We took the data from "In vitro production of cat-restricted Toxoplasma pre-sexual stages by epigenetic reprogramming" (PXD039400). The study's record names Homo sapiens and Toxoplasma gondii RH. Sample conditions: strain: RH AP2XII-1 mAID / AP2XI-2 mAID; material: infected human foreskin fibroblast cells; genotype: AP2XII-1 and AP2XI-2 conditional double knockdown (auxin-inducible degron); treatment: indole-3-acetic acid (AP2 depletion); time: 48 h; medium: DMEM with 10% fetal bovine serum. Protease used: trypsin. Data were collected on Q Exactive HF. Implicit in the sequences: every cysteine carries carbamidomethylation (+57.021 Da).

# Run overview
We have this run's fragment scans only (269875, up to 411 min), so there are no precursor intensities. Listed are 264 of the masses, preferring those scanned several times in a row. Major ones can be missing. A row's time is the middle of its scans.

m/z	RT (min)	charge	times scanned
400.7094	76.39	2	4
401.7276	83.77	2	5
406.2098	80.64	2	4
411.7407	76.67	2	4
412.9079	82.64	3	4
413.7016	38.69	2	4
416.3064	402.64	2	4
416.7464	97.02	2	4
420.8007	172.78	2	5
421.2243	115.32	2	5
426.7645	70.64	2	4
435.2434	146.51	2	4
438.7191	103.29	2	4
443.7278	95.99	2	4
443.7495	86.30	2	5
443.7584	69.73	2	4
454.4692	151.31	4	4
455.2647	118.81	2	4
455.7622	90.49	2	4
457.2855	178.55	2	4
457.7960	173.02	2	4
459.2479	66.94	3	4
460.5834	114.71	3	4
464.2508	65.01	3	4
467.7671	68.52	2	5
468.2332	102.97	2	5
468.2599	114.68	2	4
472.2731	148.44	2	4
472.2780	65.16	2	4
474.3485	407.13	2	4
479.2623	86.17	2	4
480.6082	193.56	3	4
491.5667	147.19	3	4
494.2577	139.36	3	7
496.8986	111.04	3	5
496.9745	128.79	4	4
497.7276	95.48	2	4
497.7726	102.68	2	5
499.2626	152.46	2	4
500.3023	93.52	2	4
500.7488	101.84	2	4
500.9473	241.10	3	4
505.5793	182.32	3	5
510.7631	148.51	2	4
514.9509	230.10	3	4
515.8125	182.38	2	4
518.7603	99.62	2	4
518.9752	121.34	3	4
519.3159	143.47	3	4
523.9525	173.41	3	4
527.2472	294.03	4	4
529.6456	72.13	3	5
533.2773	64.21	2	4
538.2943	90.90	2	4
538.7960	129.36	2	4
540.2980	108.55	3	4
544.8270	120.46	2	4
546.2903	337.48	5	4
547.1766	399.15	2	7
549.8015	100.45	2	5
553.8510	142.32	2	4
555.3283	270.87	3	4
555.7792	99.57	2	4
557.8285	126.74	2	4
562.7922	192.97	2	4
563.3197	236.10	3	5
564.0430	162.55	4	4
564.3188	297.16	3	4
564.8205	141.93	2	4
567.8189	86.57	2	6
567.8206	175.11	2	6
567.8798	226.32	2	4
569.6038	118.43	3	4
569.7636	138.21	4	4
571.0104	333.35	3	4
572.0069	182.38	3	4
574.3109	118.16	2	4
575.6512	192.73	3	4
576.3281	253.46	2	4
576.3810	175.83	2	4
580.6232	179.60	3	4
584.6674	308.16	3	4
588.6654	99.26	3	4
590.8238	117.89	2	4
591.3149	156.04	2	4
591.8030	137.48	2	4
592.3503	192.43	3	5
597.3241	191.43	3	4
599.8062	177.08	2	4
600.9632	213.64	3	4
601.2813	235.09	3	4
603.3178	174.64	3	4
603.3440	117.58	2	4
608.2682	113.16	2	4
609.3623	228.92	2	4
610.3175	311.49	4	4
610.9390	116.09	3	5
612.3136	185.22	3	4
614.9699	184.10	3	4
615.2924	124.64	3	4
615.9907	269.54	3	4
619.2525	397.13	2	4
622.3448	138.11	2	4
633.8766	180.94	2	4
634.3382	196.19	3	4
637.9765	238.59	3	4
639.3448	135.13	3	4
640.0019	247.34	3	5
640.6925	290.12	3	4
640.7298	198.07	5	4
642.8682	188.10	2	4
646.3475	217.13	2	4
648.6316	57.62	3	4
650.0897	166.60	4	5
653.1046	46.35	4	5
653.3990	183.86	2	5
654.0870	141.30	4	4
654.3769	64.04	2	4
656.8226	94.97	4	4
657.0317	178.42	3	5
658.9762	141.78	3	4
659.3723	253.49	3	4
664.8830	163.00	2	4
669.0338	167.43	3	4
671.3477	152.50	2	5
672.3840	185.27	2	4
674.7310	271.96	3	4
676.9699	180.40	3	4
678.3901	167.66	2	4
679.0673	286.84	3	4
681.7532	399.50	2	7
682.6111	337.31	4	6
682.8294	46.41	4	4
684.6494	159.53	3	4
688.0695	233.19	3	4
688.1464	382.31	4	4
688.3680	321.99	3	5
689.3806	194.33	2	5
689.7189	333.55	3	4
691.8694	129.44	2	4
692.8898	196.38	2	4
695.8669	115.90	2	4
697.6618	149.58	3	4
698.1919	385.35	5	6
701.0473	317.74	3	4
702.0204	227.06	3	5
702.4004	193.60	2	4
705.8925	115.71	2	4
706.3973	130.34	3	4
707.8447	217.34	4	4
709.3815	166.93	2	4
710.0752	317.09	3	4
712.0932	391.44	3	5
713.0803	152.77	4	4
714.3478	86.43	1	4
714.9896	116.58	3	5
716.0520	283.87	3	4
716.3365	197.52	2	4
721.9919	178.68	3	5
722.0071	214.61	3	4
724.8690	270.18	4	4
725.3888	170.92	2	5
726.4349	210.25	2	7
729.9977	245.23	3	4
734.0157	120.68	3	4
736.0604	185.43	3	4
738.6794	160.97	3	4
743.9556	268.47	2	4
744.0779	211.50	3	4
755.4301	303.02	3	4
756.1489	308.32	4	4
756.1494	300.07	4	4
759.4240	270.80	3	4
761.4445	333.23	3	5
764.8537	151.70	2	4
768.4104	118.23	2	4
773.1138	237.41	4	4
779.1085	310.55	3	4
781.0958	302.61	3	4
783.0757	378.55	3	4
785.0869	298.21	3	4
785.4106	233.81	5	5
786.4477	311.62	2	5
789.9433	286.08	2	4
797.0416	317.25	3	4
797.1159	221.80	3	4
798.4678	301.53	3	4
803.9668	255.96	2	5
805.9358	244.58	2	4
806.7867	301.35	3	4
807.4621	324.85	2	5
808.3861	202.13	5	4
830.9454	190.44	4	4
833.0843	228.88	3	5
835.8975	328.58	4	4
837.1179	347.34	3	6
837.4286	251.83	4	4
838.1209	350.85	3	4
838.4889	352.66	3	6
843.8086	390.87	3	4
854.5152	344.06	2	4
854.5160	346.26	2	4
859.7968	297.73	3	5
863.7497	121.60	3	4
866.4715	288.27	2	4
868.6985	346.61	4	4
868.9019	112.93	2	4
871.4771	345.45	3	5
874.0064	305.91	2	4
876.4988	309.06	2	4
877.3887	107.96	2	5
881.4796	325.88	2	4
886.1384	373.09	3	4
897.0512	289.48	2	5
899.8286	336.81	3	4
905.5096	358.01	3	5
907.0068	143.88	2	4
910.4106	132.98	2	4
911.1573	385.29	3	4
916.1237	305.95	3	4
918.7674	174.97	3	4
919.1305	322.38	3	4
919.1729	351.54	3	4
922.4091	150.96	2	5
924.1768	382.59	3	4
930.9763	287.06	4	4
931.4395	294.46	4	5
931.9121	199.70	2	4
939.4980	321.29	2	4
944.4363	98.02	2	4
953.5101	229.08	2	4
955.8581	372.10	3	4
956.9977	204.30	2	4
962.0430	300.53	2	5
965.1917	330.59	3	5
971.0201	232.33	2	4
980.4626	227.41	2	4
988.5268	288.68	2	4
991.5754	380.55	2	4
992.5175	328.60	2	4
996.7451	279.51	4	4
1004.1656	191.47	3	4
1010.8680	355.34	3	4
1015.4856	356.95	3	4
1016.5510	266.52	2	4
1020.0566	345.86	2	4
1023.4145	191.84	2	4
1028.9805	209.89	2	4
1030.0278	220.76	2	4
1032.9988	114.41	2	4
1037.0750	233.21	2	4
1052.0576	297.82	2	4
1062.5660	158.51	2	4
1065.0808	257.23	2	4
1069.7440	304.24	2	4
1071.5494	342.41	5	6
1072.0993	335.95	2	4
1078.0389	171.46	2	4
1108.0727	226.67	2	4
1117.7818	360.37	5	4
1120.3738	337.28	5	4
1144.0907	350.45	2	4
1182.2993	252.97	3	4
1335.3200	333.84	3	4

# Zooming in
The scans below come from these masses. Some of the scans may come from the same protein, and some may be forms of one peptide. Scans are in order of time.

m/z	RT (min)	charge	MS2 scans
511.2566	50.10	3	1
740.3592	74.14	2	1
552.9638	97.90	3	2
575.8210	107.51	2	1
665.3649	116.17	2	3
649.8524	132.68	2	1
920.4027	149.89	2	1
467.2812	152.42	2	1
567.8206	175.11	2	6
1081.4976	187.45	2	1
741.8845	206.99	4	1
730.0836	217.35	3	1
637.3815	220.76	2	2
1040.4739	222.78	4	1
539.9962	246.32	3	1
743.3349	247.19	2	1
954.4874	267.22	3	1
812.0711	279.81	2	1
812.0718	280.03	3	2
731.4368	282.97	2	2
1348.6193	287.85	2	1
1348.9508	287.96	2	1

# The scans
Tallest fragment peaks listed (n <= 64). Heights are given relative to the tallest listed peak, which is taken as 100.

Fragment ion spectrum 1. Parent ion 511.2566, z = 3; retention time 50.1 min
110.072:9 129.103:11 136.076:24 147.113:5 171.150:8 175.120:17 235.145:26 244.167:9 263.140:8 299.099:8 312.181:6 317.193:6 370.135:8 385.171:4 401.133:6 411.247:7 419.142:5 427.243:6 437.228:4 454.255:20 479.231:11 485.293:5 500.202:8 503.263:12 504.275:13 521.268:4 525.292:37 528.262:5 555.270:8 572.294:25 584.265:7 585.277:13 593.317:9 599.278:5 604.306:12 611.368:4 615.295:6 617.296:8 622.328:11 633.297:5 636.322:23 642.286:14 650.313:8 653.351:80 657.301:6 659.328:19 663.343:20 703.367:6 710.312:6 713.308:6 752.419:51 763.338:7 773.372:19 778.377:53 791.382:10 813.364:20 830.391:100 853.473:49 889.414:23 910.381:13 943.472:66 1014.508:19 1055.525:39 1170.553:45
Peptide call: YVVDSDTVQAHAAR (prob. 0.99)
Source protein: Synaptopodin-2 (SYNPO2, Q9UMS6, Homo sapiens)
Annotated peaks: 175.120 = y1; 317.193 = y3; 454.255 = y4; 525.292 = y5; 653.351 = y6; 752.419 = y7; 853.473 = y8; 1055.525 = y10; 528.262 = y10(2+); 1170.553 = y11; 263.140 = b2; 437.228 = y4-NH3; 636.322 = y6-NH3; 599.278 = b11-H2O(2+); 235.145 = a2; 419.142 = int DSDT; 110.072 = H immonium; 136.076 = Y immonium

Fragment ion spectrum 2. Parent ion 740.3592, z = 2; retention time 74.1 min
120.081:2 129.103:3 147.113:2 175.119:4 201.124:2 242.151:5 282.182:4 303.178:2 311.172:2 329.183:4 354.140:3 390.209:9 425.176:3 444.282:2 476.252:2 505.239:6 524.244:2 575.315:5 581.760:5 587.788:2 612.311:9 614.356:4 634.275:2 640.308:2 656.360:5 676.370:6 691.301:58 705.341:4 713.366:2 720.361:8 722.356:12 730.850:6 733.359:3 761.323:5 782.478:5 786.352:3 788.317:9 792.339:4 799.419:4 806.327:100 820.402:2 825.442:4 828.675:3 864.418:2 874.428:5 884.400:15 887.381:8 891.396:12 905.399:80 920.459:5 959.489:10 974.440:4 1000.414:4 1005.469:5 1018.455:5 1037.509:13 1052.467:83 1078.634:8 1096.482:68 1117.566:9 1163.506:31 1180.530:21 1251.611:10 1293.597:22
Peptide call: VSIQFVN[Deamidated]GEDQSR (prob. 0.99)
Source protein: Uncharacterized protein (BN1205_080810, A0A125YTG1, Toxoplasma gondii)
Annotated peaks: 175.119 = y1; 390.209 = y3; 505.239 = y4; 634.275 = y5; 691.301 = y6; 806.327 = y7; 905.399 = y8; 1052.467 = y9; 1180.530 = y10; 1293.597 = y11; 575.315 = b5; 788.317 = y7-H2O; 887.381 = y8-H2O; 1163.506 = y10-NH3; 581.760 = y10-H2O(2+); 282.182 = b3-H2O; 201.124 = int SI; 242.151 = int IQ; 311.172 = int SIQ-H2O; 329.183 = int SIQ; 476.252 = int SIQF; 120.081 = F immonium

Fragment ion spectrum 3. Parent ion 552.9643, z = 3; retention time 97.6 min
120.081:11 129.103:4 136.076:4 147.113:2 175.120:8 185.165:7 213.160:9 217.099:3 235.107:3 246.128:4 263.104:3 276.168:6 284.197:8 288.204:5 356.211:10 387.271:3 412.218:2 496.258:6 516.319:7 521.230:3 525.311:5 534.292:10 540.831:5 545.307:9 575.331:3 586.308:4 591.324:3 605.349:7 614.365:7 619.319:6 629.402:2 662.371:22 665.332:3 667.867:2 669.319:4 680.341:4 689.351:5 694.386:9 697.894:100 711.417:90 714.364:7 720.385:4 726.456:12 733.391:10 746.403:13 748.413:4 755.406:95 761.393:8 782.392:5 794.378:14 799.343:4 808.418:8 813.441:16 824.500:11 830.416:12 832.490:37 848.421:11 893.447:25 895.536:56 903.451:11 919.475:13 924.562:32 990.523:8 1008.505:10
Peptide call: FDANERPTPLEIVR (prob. 0.99)
Source protein: Rhoptry kinase family protein ROP26 (Incomplete catalytic triad) (TGRH88_008800, A0A7J6KDR8, Toxoplasma gondii)
Annotated peaks: 175.120 = y1; 387.271 = y3; 516.319 = y4; 629.402 = y5; 726.456 = y6; 924.562 = y8; 540.831 = y9(2+); 605.349 = y10(2+); 662.371 = y11(2+); 697.894 = y12(2+); 755.406 = y13(2+); 263.104 = b2; 746.403 = y13-H2O(2+); 235.107 = a2; 120.081 = F immonium

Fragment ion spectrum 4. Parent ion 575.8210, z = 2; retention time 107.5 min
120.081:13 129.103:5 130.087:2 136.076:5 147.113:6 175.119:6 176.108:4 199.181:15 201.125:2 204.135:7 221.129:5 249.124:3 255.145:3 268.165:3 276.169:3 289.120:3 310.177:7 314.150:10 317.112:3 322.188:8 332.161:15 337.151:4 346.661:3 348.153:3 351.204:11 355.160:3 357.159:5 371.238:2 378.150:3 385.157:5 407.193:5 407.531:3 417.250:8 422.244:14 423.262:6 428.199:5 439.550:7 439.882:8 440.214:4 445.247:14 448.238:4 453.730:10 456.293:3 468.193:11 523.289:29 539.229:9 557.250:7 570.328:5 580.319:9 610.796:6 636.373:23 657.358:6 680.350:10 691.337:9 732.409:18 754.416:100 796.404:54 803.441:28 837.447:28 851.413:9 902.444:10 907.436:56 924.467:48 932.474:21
Peptide call: LIQCLTAFGK (prob. 0.99)
Source protein: Uncharacterized protein (BN1205_080810, A0A125YTG1, Toxoplasma gondii)
Annotated peaks: 147.113 = y1; 204.135 = y2; 351.204 = y3; 422.244 = y4; 523.289 = y5; 636.373 = y6; 796.404 = y7; 924.467 = y8; 129.103 = y1-H2O; 130.087 = y1-NH3; 310.177 = y6-NH3(2+); 907.436 = y8-NH3; 453.730 = y8-H2O(2+); 199.181 = a2; 120.081 = F immonium
Probably co-isolated: FTM[Oxidation]PSFLYK/2 at m/z 575.29, with 249.124 = b2; 423.262 = y3; 570.328 = y4; 657.358 = y5; 754.416 = y6

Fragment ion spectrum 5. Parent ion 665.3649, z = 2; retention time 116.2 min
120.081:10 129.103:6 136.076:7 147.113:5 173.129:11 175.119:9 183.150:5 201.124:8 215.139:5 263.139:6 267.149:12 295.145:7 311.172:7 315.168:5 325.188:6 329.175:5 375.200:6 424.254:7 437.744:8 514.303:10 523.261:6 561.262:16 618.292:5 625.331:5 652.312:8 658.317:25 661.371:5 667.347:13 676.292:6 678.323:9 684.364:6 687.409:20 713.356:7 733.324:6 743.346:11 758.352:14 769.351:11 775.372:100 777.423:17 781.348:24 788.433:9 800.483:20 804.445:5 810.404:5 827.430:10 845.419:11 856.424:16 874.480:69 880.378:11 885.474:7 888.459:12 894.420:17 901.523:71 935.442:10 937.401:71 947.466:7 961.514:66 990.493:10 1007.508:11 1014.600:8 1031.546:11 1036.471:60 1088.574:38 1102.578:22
Peptide call: QISLIPPGYEGR (prob. 0.99)
Source protein: Rhoptry kinase family protein ROP26 (Incomplete catalytic triad) (TGRH88_008800, A0A7J6KDR8, Toxoplasma gondii)
Annotated peaks: 175.119 = y1; 678.323 = y6; 775.372 = y7; 888.459 = y8; 1088.574 = y10; 758.352 = y7-NH3; 311.172 = b3-H2O; 424.254 = b4-H2O; 136.076 = Y immonium

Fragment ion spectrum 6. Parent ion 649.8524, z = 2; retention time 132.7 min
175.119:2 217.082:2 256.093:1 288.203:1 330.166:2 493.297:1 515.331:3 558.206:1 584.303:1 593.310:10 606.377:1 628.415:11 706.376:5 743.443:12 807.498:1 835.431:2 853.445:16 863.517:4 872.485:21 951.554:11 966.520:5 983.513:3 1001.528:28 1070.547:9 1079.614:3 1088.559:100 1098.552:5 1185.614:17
Peptide call: LPSEEDLNLLR (prob. 0.99)
Source protein: Rhoptry kinase family protein ROP26 (Incomplete catalytic triad) (TGRH88_008800, A0A7J6KDR8, Toxoplasma gondii)
Annotated peaks: 175.119 = y1; 288.203 = y2; 515.331 = y4; 628.415 = y5; 743.443 = y6; 872.485 = y7; 1001.528 = y8; 1088.559 = y9; 1185.614 = y10; 593.310 = y10(2+); 983.513 = y8-H2O; 1070.547 = y9-H2O; 584.303 = y10-H2O(2+); 217.082 = int SE; 558.206 = int PSEED

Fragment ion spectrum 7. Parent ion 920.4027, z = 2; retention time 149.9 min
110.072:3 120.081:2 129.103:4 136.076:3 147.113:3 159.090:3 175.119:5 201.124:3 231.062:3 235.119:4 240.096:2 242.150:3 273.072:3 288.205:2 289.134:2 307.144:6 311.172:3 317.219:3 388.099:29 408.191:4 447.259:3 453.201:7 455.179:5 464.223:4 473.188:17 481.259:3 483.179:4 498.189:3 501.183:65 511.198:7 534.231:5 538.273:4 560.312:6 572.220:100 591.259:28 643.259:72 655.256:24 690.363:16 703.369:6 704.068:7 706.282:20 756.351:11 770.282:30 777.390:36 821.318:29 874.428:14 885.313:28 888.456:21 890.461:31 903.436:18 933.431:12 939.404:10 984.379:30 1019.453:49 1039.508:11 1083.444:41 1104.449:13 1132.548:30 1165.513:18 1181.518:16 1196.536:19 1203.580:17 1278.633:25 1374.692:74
Peptide call: unidentified

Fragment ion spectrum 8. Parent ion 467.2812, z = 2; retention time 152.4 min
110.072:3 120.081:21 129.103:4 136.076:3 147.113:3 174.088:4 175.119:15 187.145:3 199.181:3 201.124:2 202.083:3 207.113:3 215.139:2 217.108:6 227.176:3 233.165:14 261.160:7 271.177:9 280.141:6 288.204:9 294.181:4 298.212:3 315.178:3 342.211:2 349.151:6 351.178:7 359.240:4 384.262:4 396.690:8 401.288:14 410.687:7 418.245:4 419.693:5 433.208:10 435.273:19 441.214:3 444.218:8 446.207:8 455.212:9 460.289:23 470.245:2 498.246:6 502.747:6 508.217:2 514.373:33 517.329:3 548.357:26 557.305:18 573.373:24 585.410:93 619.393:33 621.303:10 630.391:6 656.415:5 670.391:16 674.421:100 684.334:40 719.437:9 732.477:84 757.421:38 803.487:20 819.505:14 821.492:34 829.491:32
Peptide call: NSFALLLR (prob. 0.99)
Source protein: Uncharacterized protein (BN1205_080810, A0A125YTG1, Toxoplasma gondii)
Annotated peaks: 175.119 = y1; 288.204 = y2; 401.288 = y3; 514.373 = y4; 585.410 = y5; 732.477 = y6; 819.505 = y7; 202.083 = b2; 349.151 = b3; 271.177 = y2-NH3; 384.262 = y3-NH3; 174.088 = a2; 298.212 = int ALL; 120.081 = F immonium
Probably co-isolated: LFTLTALR/2 at m/z 467.79, with 261.160 = b2; 359.240 = y3; 460.289 = y4; 573.373 = y5; 674.421 = y6; 821.492 = y7

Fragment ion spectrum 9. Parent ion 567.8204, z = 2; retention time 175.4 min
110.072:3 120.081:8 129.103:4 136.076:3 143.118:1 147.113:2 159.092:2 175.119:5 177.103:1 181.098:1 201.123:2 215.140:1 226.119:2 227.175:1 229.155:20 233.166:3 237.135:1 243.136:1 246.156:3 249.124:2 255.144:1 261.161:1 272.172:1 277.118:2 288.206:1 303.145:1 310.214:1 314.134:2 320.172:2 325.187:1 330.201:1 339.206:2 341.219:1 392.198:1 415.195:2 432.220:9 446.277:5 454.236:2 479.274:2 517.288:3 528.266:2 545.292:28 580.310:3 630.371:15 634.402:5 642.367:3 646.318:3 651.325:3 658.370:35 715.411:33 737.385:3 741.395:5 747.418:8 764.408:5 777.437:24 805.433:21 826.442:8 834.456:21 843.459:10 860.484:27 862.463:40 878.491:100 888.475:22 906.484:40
Peptide call: RYPQLFTPL (prob. 0.98)
Source protein: Rhoptry kinase family protein ROP26 (Incomplete catalytic triad) (TGRH88_008800, A0A7J6KDR8, Toxoplasma gondii)
Annotated peaks: 229.155 = y2; 330.201 = y3; 320.172 = b2; 545.292 = b4; 658.370 = b5; 805.433 = b6; 906.484 = b7; 303.145 = b2-NH3; 888.475 = b7-H2O; 517.288 = a4; 630.371 = a5; 777.437 = a6; 878.491 = a7; 339.206 = int PQL; 120.081 = F immonium; 136.076 = Y immonium

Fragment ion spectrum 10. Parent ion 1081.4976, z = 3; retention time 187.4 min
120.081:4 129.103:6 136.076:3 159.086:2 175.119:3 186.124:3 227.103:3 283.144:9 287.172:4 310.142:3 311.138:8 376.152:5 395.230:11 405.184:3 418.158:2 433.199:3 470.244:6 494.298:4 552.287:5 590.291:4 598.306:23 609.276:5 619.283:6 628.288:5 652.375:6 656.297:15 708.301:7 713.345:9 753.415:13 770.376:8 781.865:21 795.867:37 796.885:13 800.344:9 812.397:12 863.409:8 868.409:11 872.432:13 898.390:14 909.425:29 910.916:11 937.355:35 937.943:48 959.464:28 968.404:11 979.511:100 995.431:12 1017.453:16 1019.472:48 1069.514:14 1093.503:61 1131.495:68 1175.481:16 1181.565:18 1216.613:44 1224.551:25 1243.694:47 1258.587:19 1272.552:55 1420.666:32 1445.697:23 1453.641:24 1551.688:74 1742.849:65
Peptide call: FYTGKPEPFEEAGHVMYYDPETASVFTK at M+2 (prob. 0.90)
Source protein: Rhoptry kinase family protein ROP26 (Incomplete catalytic triad) (TGRH88_008800, A0A7J6KDR8, Toxoplasma gondii)
Annotated peaks: 395.230 = y3; 494.298 = y4; 652.375 = y6; 753.415 = y7; 979.511 = y9; 1420.666 = y12; 1551.688 = y13; 311.138 = b2; 795.867 = b14(2+); 910.916 = b16(2+); 1131.495 = b19(2+); 129.103 = y1-H2O; 283.144 = a2; 287.172 = int TGK; 376.152 = int YDP; 120.081 = F immonium; 136.076 = Y immonium

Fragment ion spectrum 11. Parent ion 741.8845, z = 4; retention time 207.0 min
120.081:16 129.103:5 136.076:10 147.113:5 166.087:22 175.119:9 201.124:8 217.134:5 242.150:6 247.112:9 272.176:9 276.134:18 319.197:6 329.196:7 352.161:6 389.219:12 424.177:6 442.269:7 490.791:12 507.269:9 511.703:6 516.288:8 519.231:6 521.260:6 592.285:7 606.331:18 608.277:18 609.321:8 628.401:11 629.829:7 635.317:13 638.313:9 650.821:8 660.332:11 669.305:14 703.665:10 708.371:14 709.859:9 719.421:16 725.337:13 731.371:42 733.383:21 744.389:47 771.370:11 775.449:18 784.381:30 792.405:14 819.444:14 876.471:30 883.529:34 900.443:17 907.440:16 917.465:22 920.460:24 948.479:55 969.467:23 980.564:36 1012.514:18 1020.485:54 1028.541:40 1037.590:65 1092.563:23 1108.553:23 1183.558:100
Peptide call: VM[Oxidation]FQLLCGGSQ[Deamidated]HPFGHLGPPASPLVTAK at M+1 (prob. 0.60) / VM[Oxidation]FQLLCGGSQHPFGHLGPPASPLVTAK at M+2 (prob. 0.25)
A deamidated peptide is hard to tell from a heavier isotope of the unmodified one.
Source protein: Rhoptry kinase family protein ROP26 (Incomplete catalytic triad) (TGRH88_008800, A0A7J6KDR8, Toxoplasma gondii)
Annotated peaks, taking the likeliest candidate: 147.113 = y1; 319.197 = y3; 628.401 = y6; 883.529 = y9; 442.269 = y9(2+); 980.564 = y10; 490.791 = y10(2+); 1037.590 = y11; 1028.541 = y21(2+); 1108.553 = y22(2+); 247.112 = b2; 635.317 = b5; 129.103 = y1-H2O; 201.124 = y2-NH3; 731.371 = b6-NH3; 389.219 = int FQL; 120.081 = F immonium

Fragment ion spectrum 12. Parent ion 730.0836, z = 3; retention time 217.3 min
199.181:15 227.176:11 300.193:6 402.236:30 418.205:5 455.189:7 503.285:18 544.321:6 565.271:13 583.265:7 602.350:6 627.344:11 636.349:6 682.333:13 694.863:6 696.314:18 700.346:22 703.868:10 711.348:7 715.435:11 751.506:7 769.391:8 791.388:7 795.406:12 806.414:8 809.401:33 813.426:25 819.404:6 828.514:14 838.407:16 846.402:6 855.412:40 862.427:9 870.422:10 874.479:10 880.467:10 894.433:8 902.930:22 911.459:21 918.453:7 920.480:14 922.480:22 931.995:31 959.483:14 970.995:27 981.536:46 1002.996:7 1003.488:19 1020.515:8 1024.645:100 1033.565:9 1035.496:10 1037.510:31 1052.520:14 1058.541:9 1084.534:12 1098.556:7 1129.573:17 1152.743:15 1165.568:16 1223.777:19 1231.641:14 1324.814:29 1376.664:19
Peptide call: LLVDEYMTAKPVLLVTPTGK (prob. 0.99)
Source protein: Uncharacterized protein (BN1205_080810, A0A125YTG1, Toxoplasma gondii)
Annotated peaks: 402.236 = y4; 503.285 = y5; 602.350 = y6; 715.435 = y7; 828.514 = y8; 1024.645 = y10; 1152.743 = y11; 1223.777 = y12; 1324.814 = y13; 874.479 = y16(2+); 931.995 = y17(2+); 981.536 = y18(2+); 227.176 = b2; 846.402 = b7-H2O; 199.181 = a2

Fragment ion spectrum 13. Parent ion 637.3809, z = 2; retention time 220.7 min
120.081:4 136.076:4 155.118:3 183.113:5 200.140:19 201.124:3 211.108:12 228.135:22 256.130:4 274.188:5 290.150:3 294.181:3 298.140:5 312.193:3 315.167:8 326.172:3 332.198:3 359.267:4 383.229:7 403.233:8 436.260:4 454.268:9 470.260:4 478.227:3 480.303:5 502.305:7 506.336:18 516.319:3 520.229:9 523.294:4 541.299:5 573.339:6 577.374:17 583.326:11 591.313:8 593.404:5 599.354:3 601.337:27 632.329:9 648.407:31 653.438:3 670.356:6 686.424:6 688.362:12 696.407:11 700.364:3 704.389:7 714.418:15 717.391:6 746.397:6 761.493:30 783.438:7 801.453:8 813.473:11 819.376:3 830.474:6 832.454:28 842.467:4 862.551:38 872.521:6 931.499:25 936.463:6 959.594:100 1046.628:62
Peptide call: NLSPTLAAFLVK (prob. 0.99)
Source protein: Rhoptry kinase family protein ROP26 (Incomplete catalytic triad) (TGRH88_008800, A0A7J6KDR8, Toxoplasma gondii)
Annotated peaks: 359.267 = y3; 506.336 = y4; 577.374 = y5; 648.407 = y6; 761.493 = y7; 862.551 = y8; 959.594 = y9; 480.303 = y9(2+); 1046.628 = y10; 228.135 = b2; 315.167 = b3; 211.108 = b2-NH3; 298.140 = b3-NH3; 200.140 = a2; 183.113 = int LS-H2O; 201.124 = int LS; 290.150 = int AAF; 294.181 = int PTL-H2O; 312.193 = int PTL; 332.198 = int AFL; 383.229 = int PTLA; 403.233 = int LAAF; 454.268 = int PTLAA; 601.337 = int PTLAAF; 120.081 = F immonium

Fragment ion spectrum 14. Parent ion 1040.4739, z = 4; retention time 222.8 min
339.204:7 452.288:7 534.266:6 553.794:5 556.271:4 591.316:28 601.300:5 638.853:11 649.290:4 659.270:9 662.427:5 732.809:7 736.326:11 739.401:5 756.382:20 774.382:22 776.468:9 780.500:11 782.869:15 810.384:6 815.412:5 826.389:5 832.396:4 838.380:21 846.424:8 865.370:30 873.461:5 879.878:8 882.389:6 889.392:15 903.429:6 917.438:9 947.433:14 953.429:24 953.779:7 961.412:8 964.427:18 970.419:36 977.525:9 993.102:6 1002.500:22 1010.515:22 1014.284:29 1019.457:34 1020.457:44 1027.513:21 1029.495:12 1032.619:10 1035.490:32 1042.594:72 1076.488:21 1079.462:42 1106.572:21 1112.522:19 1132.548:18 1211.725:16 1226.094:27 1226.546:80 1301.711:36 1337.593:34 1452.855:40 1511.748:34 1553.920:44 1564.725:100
Peptide call: SEHLCSHYGVM[Oxidation]FPGGTYVLAADNAPLQFDVESDQSGSR at M+1 (prob. 0.85) / SEHLCSHYGVM[Oxidation]FPGGTYVLAADN[Deamidated]APLQFDVESDQSGSR (prob. 0.05)
A deamidated peptide is hard to tell from a heavier isotope of the unmodified one.
Source protein: Rhoptry kinase family protein ROP26 (Incomplete catalytic triad) (TGRH88_008800, A0A7J6KDR8, Toxoplasma gondii)
Annotated peaks, taking the likeliest candidate: 534.266 = y5; 649.290 = y6; 736.326 = y7; 865.370 = y8; 964.427 = y9; 1079.462 = y10; 1226.546 = y11; 1564.725 = y14; 782.869 = y14(2+); 659.270 = b11(2+); 732.809 = b12(2+); 970.419 = b17(2+); 1076.488 = b19(2+); 879.878 = b16-H2O(2+); 961.412 = b17-H2O(2+); 1337.593 = b25-NH3(2+); 339.204 = int PLQ; 601.300 = int PLQFD

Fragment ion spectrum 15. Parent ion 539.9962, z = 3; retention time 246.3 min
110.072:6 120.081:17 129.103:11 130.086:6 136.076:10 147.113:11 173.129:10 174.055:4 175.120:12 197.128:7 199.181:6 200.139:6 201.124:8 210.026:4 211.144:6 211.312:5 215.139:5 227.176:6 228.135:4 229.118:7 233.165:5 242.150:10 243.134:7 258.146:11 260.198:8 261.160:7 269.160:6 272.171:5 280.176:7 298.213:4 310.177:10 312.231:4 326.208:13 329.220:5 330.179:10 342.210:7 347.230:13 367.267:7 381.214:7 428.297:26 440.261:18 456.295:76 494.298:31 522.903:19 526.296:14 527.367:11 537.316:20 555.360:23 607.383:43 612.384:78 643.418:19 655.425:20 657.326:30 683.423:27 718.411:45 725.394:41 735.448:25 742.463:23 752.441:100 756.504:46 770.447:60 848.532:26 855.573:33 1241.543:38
Peptide call: RLSVVGASLQLFSLK (prob. 0.99)
Source protein: Uncharacterized protein (BN1205_080810, A0A125YTG1, Toxoplasma gondii)
Annotated peaks: 147.113 = y1; 260.198 = y2; 347.230 = y3; 494.298 = y4; 607.383 = y5; 735.448 = y6; 848.532 = y7; 456.295 = b4; 555.360 = b5; 612.384 = b6; 683.423 = b7; 342.210 = b7(2+); 770.447 = b8; 129.103 = y1-H2O; 130.086 = y1-NH3; 329.220 = y3-H2O; 718.411 = y6-NH3; 752.441 = b8-H2O; 428.297 = a4; 527.367 = a5; 655.425 = a7; 742.463 = a8; 173.129 = int LS-CO; 201.124 = int LS; 228.135 = int VGA; 233.165 = int LF-CO; 242.150 = int LQ; 261.160 = int LF; 120.081 = F immonium

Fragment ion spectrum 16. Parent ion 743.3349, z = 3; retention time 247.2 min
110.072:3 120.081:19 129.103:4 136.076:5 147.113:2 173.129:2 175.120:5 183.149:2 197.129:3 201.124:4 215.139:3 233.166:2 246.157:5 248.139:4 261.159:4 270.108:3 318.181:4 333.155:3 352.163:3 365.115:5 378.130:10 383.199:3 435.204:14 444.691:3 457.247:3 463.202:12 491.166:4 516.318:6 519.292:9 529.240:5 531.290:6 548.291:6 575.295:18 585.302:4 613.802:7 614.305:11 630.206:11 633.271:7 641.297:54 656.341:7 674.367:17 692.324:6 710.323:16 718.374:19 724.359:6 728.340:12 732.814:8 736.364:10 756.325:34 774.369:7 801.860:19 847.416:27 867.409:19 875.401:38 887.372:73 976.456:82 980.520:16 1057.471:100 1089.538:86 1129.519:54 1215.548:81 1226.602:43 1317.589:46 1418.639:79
Peptide call: DDFVFMMNHLEESDEVLR at M+2 (prob. 0.99)
Source protein: Uncharacterized protein (BN1205_080810, A0A125YTG1, Toxoplasma gondii)
Annotated peaks: 175.120 = y1; 516.318 = y4; 718.374 = y6; 847.416 = y7; 976.456 = y8; 1089.538 = y9; 1226.602 = y10; 613.802 = y10(2+); 801.860 = y13(2+); 875.401 = y14(2+); 378.130 = b3; 614.305 = y5-NH3; 110.072 = H immonium; 120.081 = F immonium

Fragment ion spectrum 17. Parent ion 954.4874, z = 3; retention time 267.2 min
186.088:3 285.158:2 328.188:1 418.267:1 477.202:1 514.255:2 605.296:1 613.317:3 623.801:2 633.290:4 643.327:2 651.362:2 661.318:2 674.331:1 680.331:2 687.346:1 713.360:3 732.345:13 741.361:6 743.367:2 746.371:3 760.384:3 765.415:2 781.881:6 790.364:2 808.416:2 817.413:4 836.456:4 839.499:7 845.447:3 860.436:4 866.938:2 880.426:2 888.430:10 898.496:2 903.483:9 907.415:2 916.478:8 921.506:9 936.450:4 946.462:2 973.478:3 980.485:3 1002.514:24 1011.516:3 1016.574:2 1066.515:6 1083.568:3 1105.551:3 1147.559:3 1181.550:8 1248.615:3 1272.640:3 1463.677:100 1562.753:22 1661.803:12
Peptide call: GQVVGVFDDVLAVVPGQDDDSFREVAK (prob. 0.90)
Source protein: Uncharacterized protein (BN1205_080810, A0A125YTG1, Toxoplasma gondii)
Annotated peaks: 836.456 = y7; 1066.515 = y9; 1181.550 = y10; 1463.677 = y13; 732.345 = y13(2+); 1562.753 = y14; 781.881 = y14(2+); 1661.803 = y15; 866.938 = y16(2+); 186.088 = b2; 285.158 = b3; 328.188 = int DVL; 477.202 = int VFDD

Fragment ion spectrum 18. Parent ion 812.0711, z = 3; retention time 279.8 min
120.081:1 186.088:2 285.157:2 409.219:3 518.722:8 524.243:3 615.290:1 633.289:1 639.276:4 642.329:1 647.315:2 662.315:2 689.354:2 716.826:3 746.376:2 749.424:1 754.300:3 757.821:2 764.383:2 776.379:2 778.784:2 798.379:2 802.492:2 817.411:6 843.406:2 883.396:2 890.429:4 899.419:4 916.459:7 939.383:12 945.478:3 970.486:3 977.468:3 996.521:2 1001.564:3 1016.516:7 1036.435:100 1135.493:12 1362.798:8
Compared with scan 17, the neutral mass is about 427.25 Da lighter. The peaks in common include scan 17's b2 and b3. Shifted by that mass, divided by the ion's charge: that scan's y9 to 639.276 (y5 here), y10 to 754.300 (y6 here), y13 to 1036.435 (y9 here), y13(2+) to 518.722 (y9(2+) here), y14 to 1135.493 (y10 here).
Peptide call: GQVVGVFDDVLAVVPGQDDDSFR (prob. 0.90)
Source protein: Uncharacterized protein (BN1205_080810, A0A125YTG1, Toxoplasma gondii)
Annotated peaks: 409.219 = y3; 524.243 = y4; 639.276 = y5; 754.300 = y6; 939.383 = y8; 1036.435 = y9; 518.722 = y9(2+); 1135.493 = y10; 186.088 = b2; 285.157 = b3; 1016.516 = b10; 899.419 = b9-H2O; 120.081 = F immonium

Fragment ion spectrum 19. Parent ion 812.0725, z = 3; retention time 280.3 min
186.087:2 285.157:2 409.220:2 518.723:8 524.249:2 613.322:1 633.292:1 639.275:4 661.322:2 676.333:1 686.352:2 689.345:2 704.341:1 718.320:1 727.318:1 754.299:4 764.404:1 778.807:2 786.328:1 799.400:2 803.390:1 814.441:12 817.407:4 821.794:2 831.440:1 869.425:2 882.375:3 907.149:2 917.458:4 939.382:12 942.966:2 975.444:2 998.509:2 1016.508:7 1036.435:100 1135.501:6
The same precursor as scan 18 and at about the same time. The peaks in common include that scan's y3, y4, y5, y6, y8, y9, y9(2+) and y10.
Peptide call: GQVVGVFDDVLAVVPGQDDDSFR (prob. 0.99)
Source protein: Uncharacterized protein (BN1205_080810, A0A125YTG1, Toxoplasma gondii)
Annotated peaks: 409.220 = y3; 524.249 = y4; 639.275 = y5; 754.299 = y6; 939.382 = y8; 1036.435 = y9; 518.723 = y9(2+); 1135.501 = y10; 186.087 = b2; 285.157 = b3; 1016.508 = b10; 998.509 = b10-H2O

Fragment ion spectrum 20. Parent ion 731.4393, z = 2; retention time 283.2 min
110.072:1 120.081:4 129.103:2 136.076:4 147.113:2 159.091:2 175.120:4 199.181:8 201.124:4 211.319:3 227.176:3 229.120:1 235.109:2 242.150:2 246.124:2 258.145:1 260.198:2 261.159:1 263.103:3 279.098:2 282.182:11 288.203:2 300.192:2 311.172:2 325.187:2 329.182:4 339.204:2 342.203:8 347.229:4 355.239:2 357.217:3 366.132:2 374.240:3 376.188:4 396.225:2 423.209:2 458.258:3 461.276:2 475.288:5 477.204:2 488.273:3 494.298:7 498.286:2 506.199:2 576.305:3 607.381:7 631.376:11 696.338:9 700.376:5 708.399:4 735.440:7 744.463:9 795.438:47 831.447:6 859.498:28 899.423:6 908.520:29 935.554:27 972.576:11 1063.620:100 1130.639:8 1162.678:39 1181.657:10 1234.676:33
Against scan 15, this peptide measures about 156.10 Da lighter. The peaks in common include that scan's y1, y2, y3, y4, y5 and y6. Moved by the same mass: scan 15's b4 to 300.192 (b3 here).
Peptide call: LSVVGASLQLFSLK (prob. 0.99)
Source protein: Uncharacterized protein (BN1205_080810, A0A125YTG1, Toxoplasma gondii)
Annotated peaks: 147.113 = y1; 260.198 = y2; 347.229 = y3; 494.298 = y4; 607.381 = y5; 735.440 = y6; 935.554 = y8; 1063.620 = y10; 1162.678 = y11; 631.376 = y12(2+); 201.124 = b2; 300.192 = b3; 129.103 = y1-H2O; 282.182 = b3-H2O; 235.109 = int FS; 242.150 = int LQ; 261.159 = int LF; 311.172 = int SLQ-H2O; 329.182 = int SLQ; 461.276 = int LFSL; 120.081 = F immonium

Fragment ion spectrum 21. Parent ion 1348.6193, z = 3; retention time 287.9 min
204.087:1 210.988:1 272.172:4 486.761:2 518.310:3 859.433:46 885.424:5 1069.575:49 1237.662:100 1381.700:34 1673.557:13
Peptide call: SATSPEEDAHSEELELFECAVAEEGSPAPLPEDFVPR at M+2 (prob. 0.60)
Source protein: Uncharacterized protein (BN1205_080810, A0A125YTG1, Toxoplasma gondii), if the peptide is right
Annotated peaks: 272.172 = y2; 518.310 = y4; 859.433 = y7; 486.761 = y8(2+); 1069.575 = y9; 1237.662 = y11; 1381.700 = y13

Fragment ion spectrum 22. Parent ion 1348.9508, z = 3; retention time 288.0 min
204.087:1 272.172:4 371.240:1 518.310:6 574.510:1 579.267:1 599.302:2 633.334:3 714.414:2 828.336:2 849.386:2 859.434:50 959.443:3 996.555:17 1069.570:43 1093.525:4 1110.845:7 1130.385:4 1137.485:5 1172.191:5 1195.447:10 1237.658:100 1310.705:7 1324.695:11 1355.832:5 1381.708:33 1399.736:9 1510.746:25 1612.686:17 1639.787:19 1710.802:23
Peptide call: SATSPEEDAHSEELELFECAVAEEGSPAPLPEDFVPR at M+3 (prob. 0.90)
Source protein: Uncharacterized protein (BN1205_080810, A0A125YTG1, Toxoplasma gondii)
Annotated peaks: 272.172 = y2; 371.240 = y3; 518.310 = y4; 633.334 = y5; 859.434 = y7; 1069.570 = y9; 1237.658 = y11; 1324.695 = y12; 1381.708 = y13; 1510.746 = y14; 1639.787 = y15; 1612.686 = b15

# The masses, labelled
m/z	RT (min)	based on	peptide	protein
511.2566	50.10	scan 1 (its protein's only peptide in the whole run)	YVVDSDTVQAHAAR	SYNPO2 (rests on one peptide)
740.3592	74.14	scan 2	VSIQFVN[Deamidated]GEDQSR	Uncharacterized protein (A0A125YTG1)
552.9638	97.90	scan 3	FDANERPTPLEIVR	Rhoptry kinase family protein ROP26 (Incomplete catalytic triad) (A0A7J6KDR8)
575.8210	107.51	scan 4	LIQCLTAFGK	Uncharacterized protein (A0A125YTG1)
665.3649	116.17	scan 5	QISLIPPGYEGR	Rhoptry kinase family protein ROP26 (Incomplete catalytic triad) (A0A7J6KDR8)
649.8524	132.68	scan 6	LPSEEDLNLLR	Rhoptry kinase family protein ROP26 (Incomplete catalytic triad) (A0A7J6KDR8)
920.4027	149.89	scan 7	unknown	-
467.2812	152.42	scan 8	NSFALLLR	Uncharacterized protein (A0A125YTG1)
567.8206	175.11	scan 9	RYPQLFTPL	Rhoptry kinase family protein ROP26 (Incomplete catalytic triad) (A0A7J6KDR8)
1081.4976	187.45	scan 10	FYTGKPEPFEEAGHVMYYDPETASVFTK at M+2	Rhoptry kinase family protein ROP26 (Incomplete catalytic triad) (A0A7J6KDR8)
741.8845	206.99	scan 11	VM[Oxidation]FQLLCGGSQ[Deamidated]HPFGHLGPPASPLVTAK at M+1 (uncertain)	Rhoptry kinase family protein ROP26 (Incomplete catalytic triad) (A0A7J6KDR8)
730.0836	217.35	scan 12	LLVDEYMTAKPVLLVTPTGK	Uncharacterized protein (A0A125YTG1)
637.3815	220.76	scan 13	NLSPTLAAFLVK	Rhoptry kinase family protein ROP26 (Incomplete catalytic triad) (A0A7J6KDR8)
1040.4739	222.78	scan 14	SEHLCSHYGVM[Oxidation]FPGGTYVLAADNAPLQFDVESDQSGSR at M+1	Rhoptry kinase family protein ROP26 (Incomplete catalytic triad) (A0A7J6KDR8)
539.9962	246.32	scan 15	RLSVVGASLQLFSLK	Uncharacterized protein (A0A125YTG1)
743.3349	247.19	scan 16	DDFVFMMNHLEESDEVLR at M+2	Uncharacterized protein (A0A125YTG1)
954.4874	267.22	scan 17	GQVVGVFDDVLAVVPGQDDDSFREVAK	Uncharacterized protein (A0A125YTG1)
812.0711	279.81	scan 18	GQVVGVFDDVLAVVPGQDDDSFR	Uncharacterized protein (A0A125YTG1)
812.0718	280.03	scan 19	GQVVGVFDDVLAVVPGQDDDSFR	Uncharacterized protein (A0A125YTG1)
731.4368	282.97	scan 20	LSVVGASLQLFSLK	Uncharacterized protein (A0A125YTG1)
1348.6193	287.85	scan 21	SATSPEEDAHSEELELFECAVAEEGSPAPLPEDFVPR at M+2 (uncertain)	Uncharacterized protein (A0A125YTG1), if the peptide is right
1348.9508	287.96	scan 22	SATSPEEDAHSEELELFECAVAEEGSPAPLPEDFVPR at M+3	Uncharacterized protein (A0A125YTG1)

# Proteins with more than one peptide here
- Scans 2, 4, 8, 12, 15, 16, 17, 18, 19, 20 and 22: 10 peptides of Uncharacterized protein (BN1205_080810, A0A125YTG1, Toxoplasma gondii). These scans cover residues 43-79, 114-126, 178-197, 313-320, 375-384, 401-415, 419-445 and 476-493 of its 512 residues. Scan 21 may belong here too.
- Scans 3, 5, 6, 9, 10, 11, 13 and 14: 8 peptides of Rhoptry kinase family protein ROP26 (Incomplete catalytic triad) (TGRH88_008800, A0A7J6KDR8, Toxoplasma gondii). These scans cover residues 57-67, 164-213, 236-247, 298-325, 347-374 and 413-435 of its 435 residues.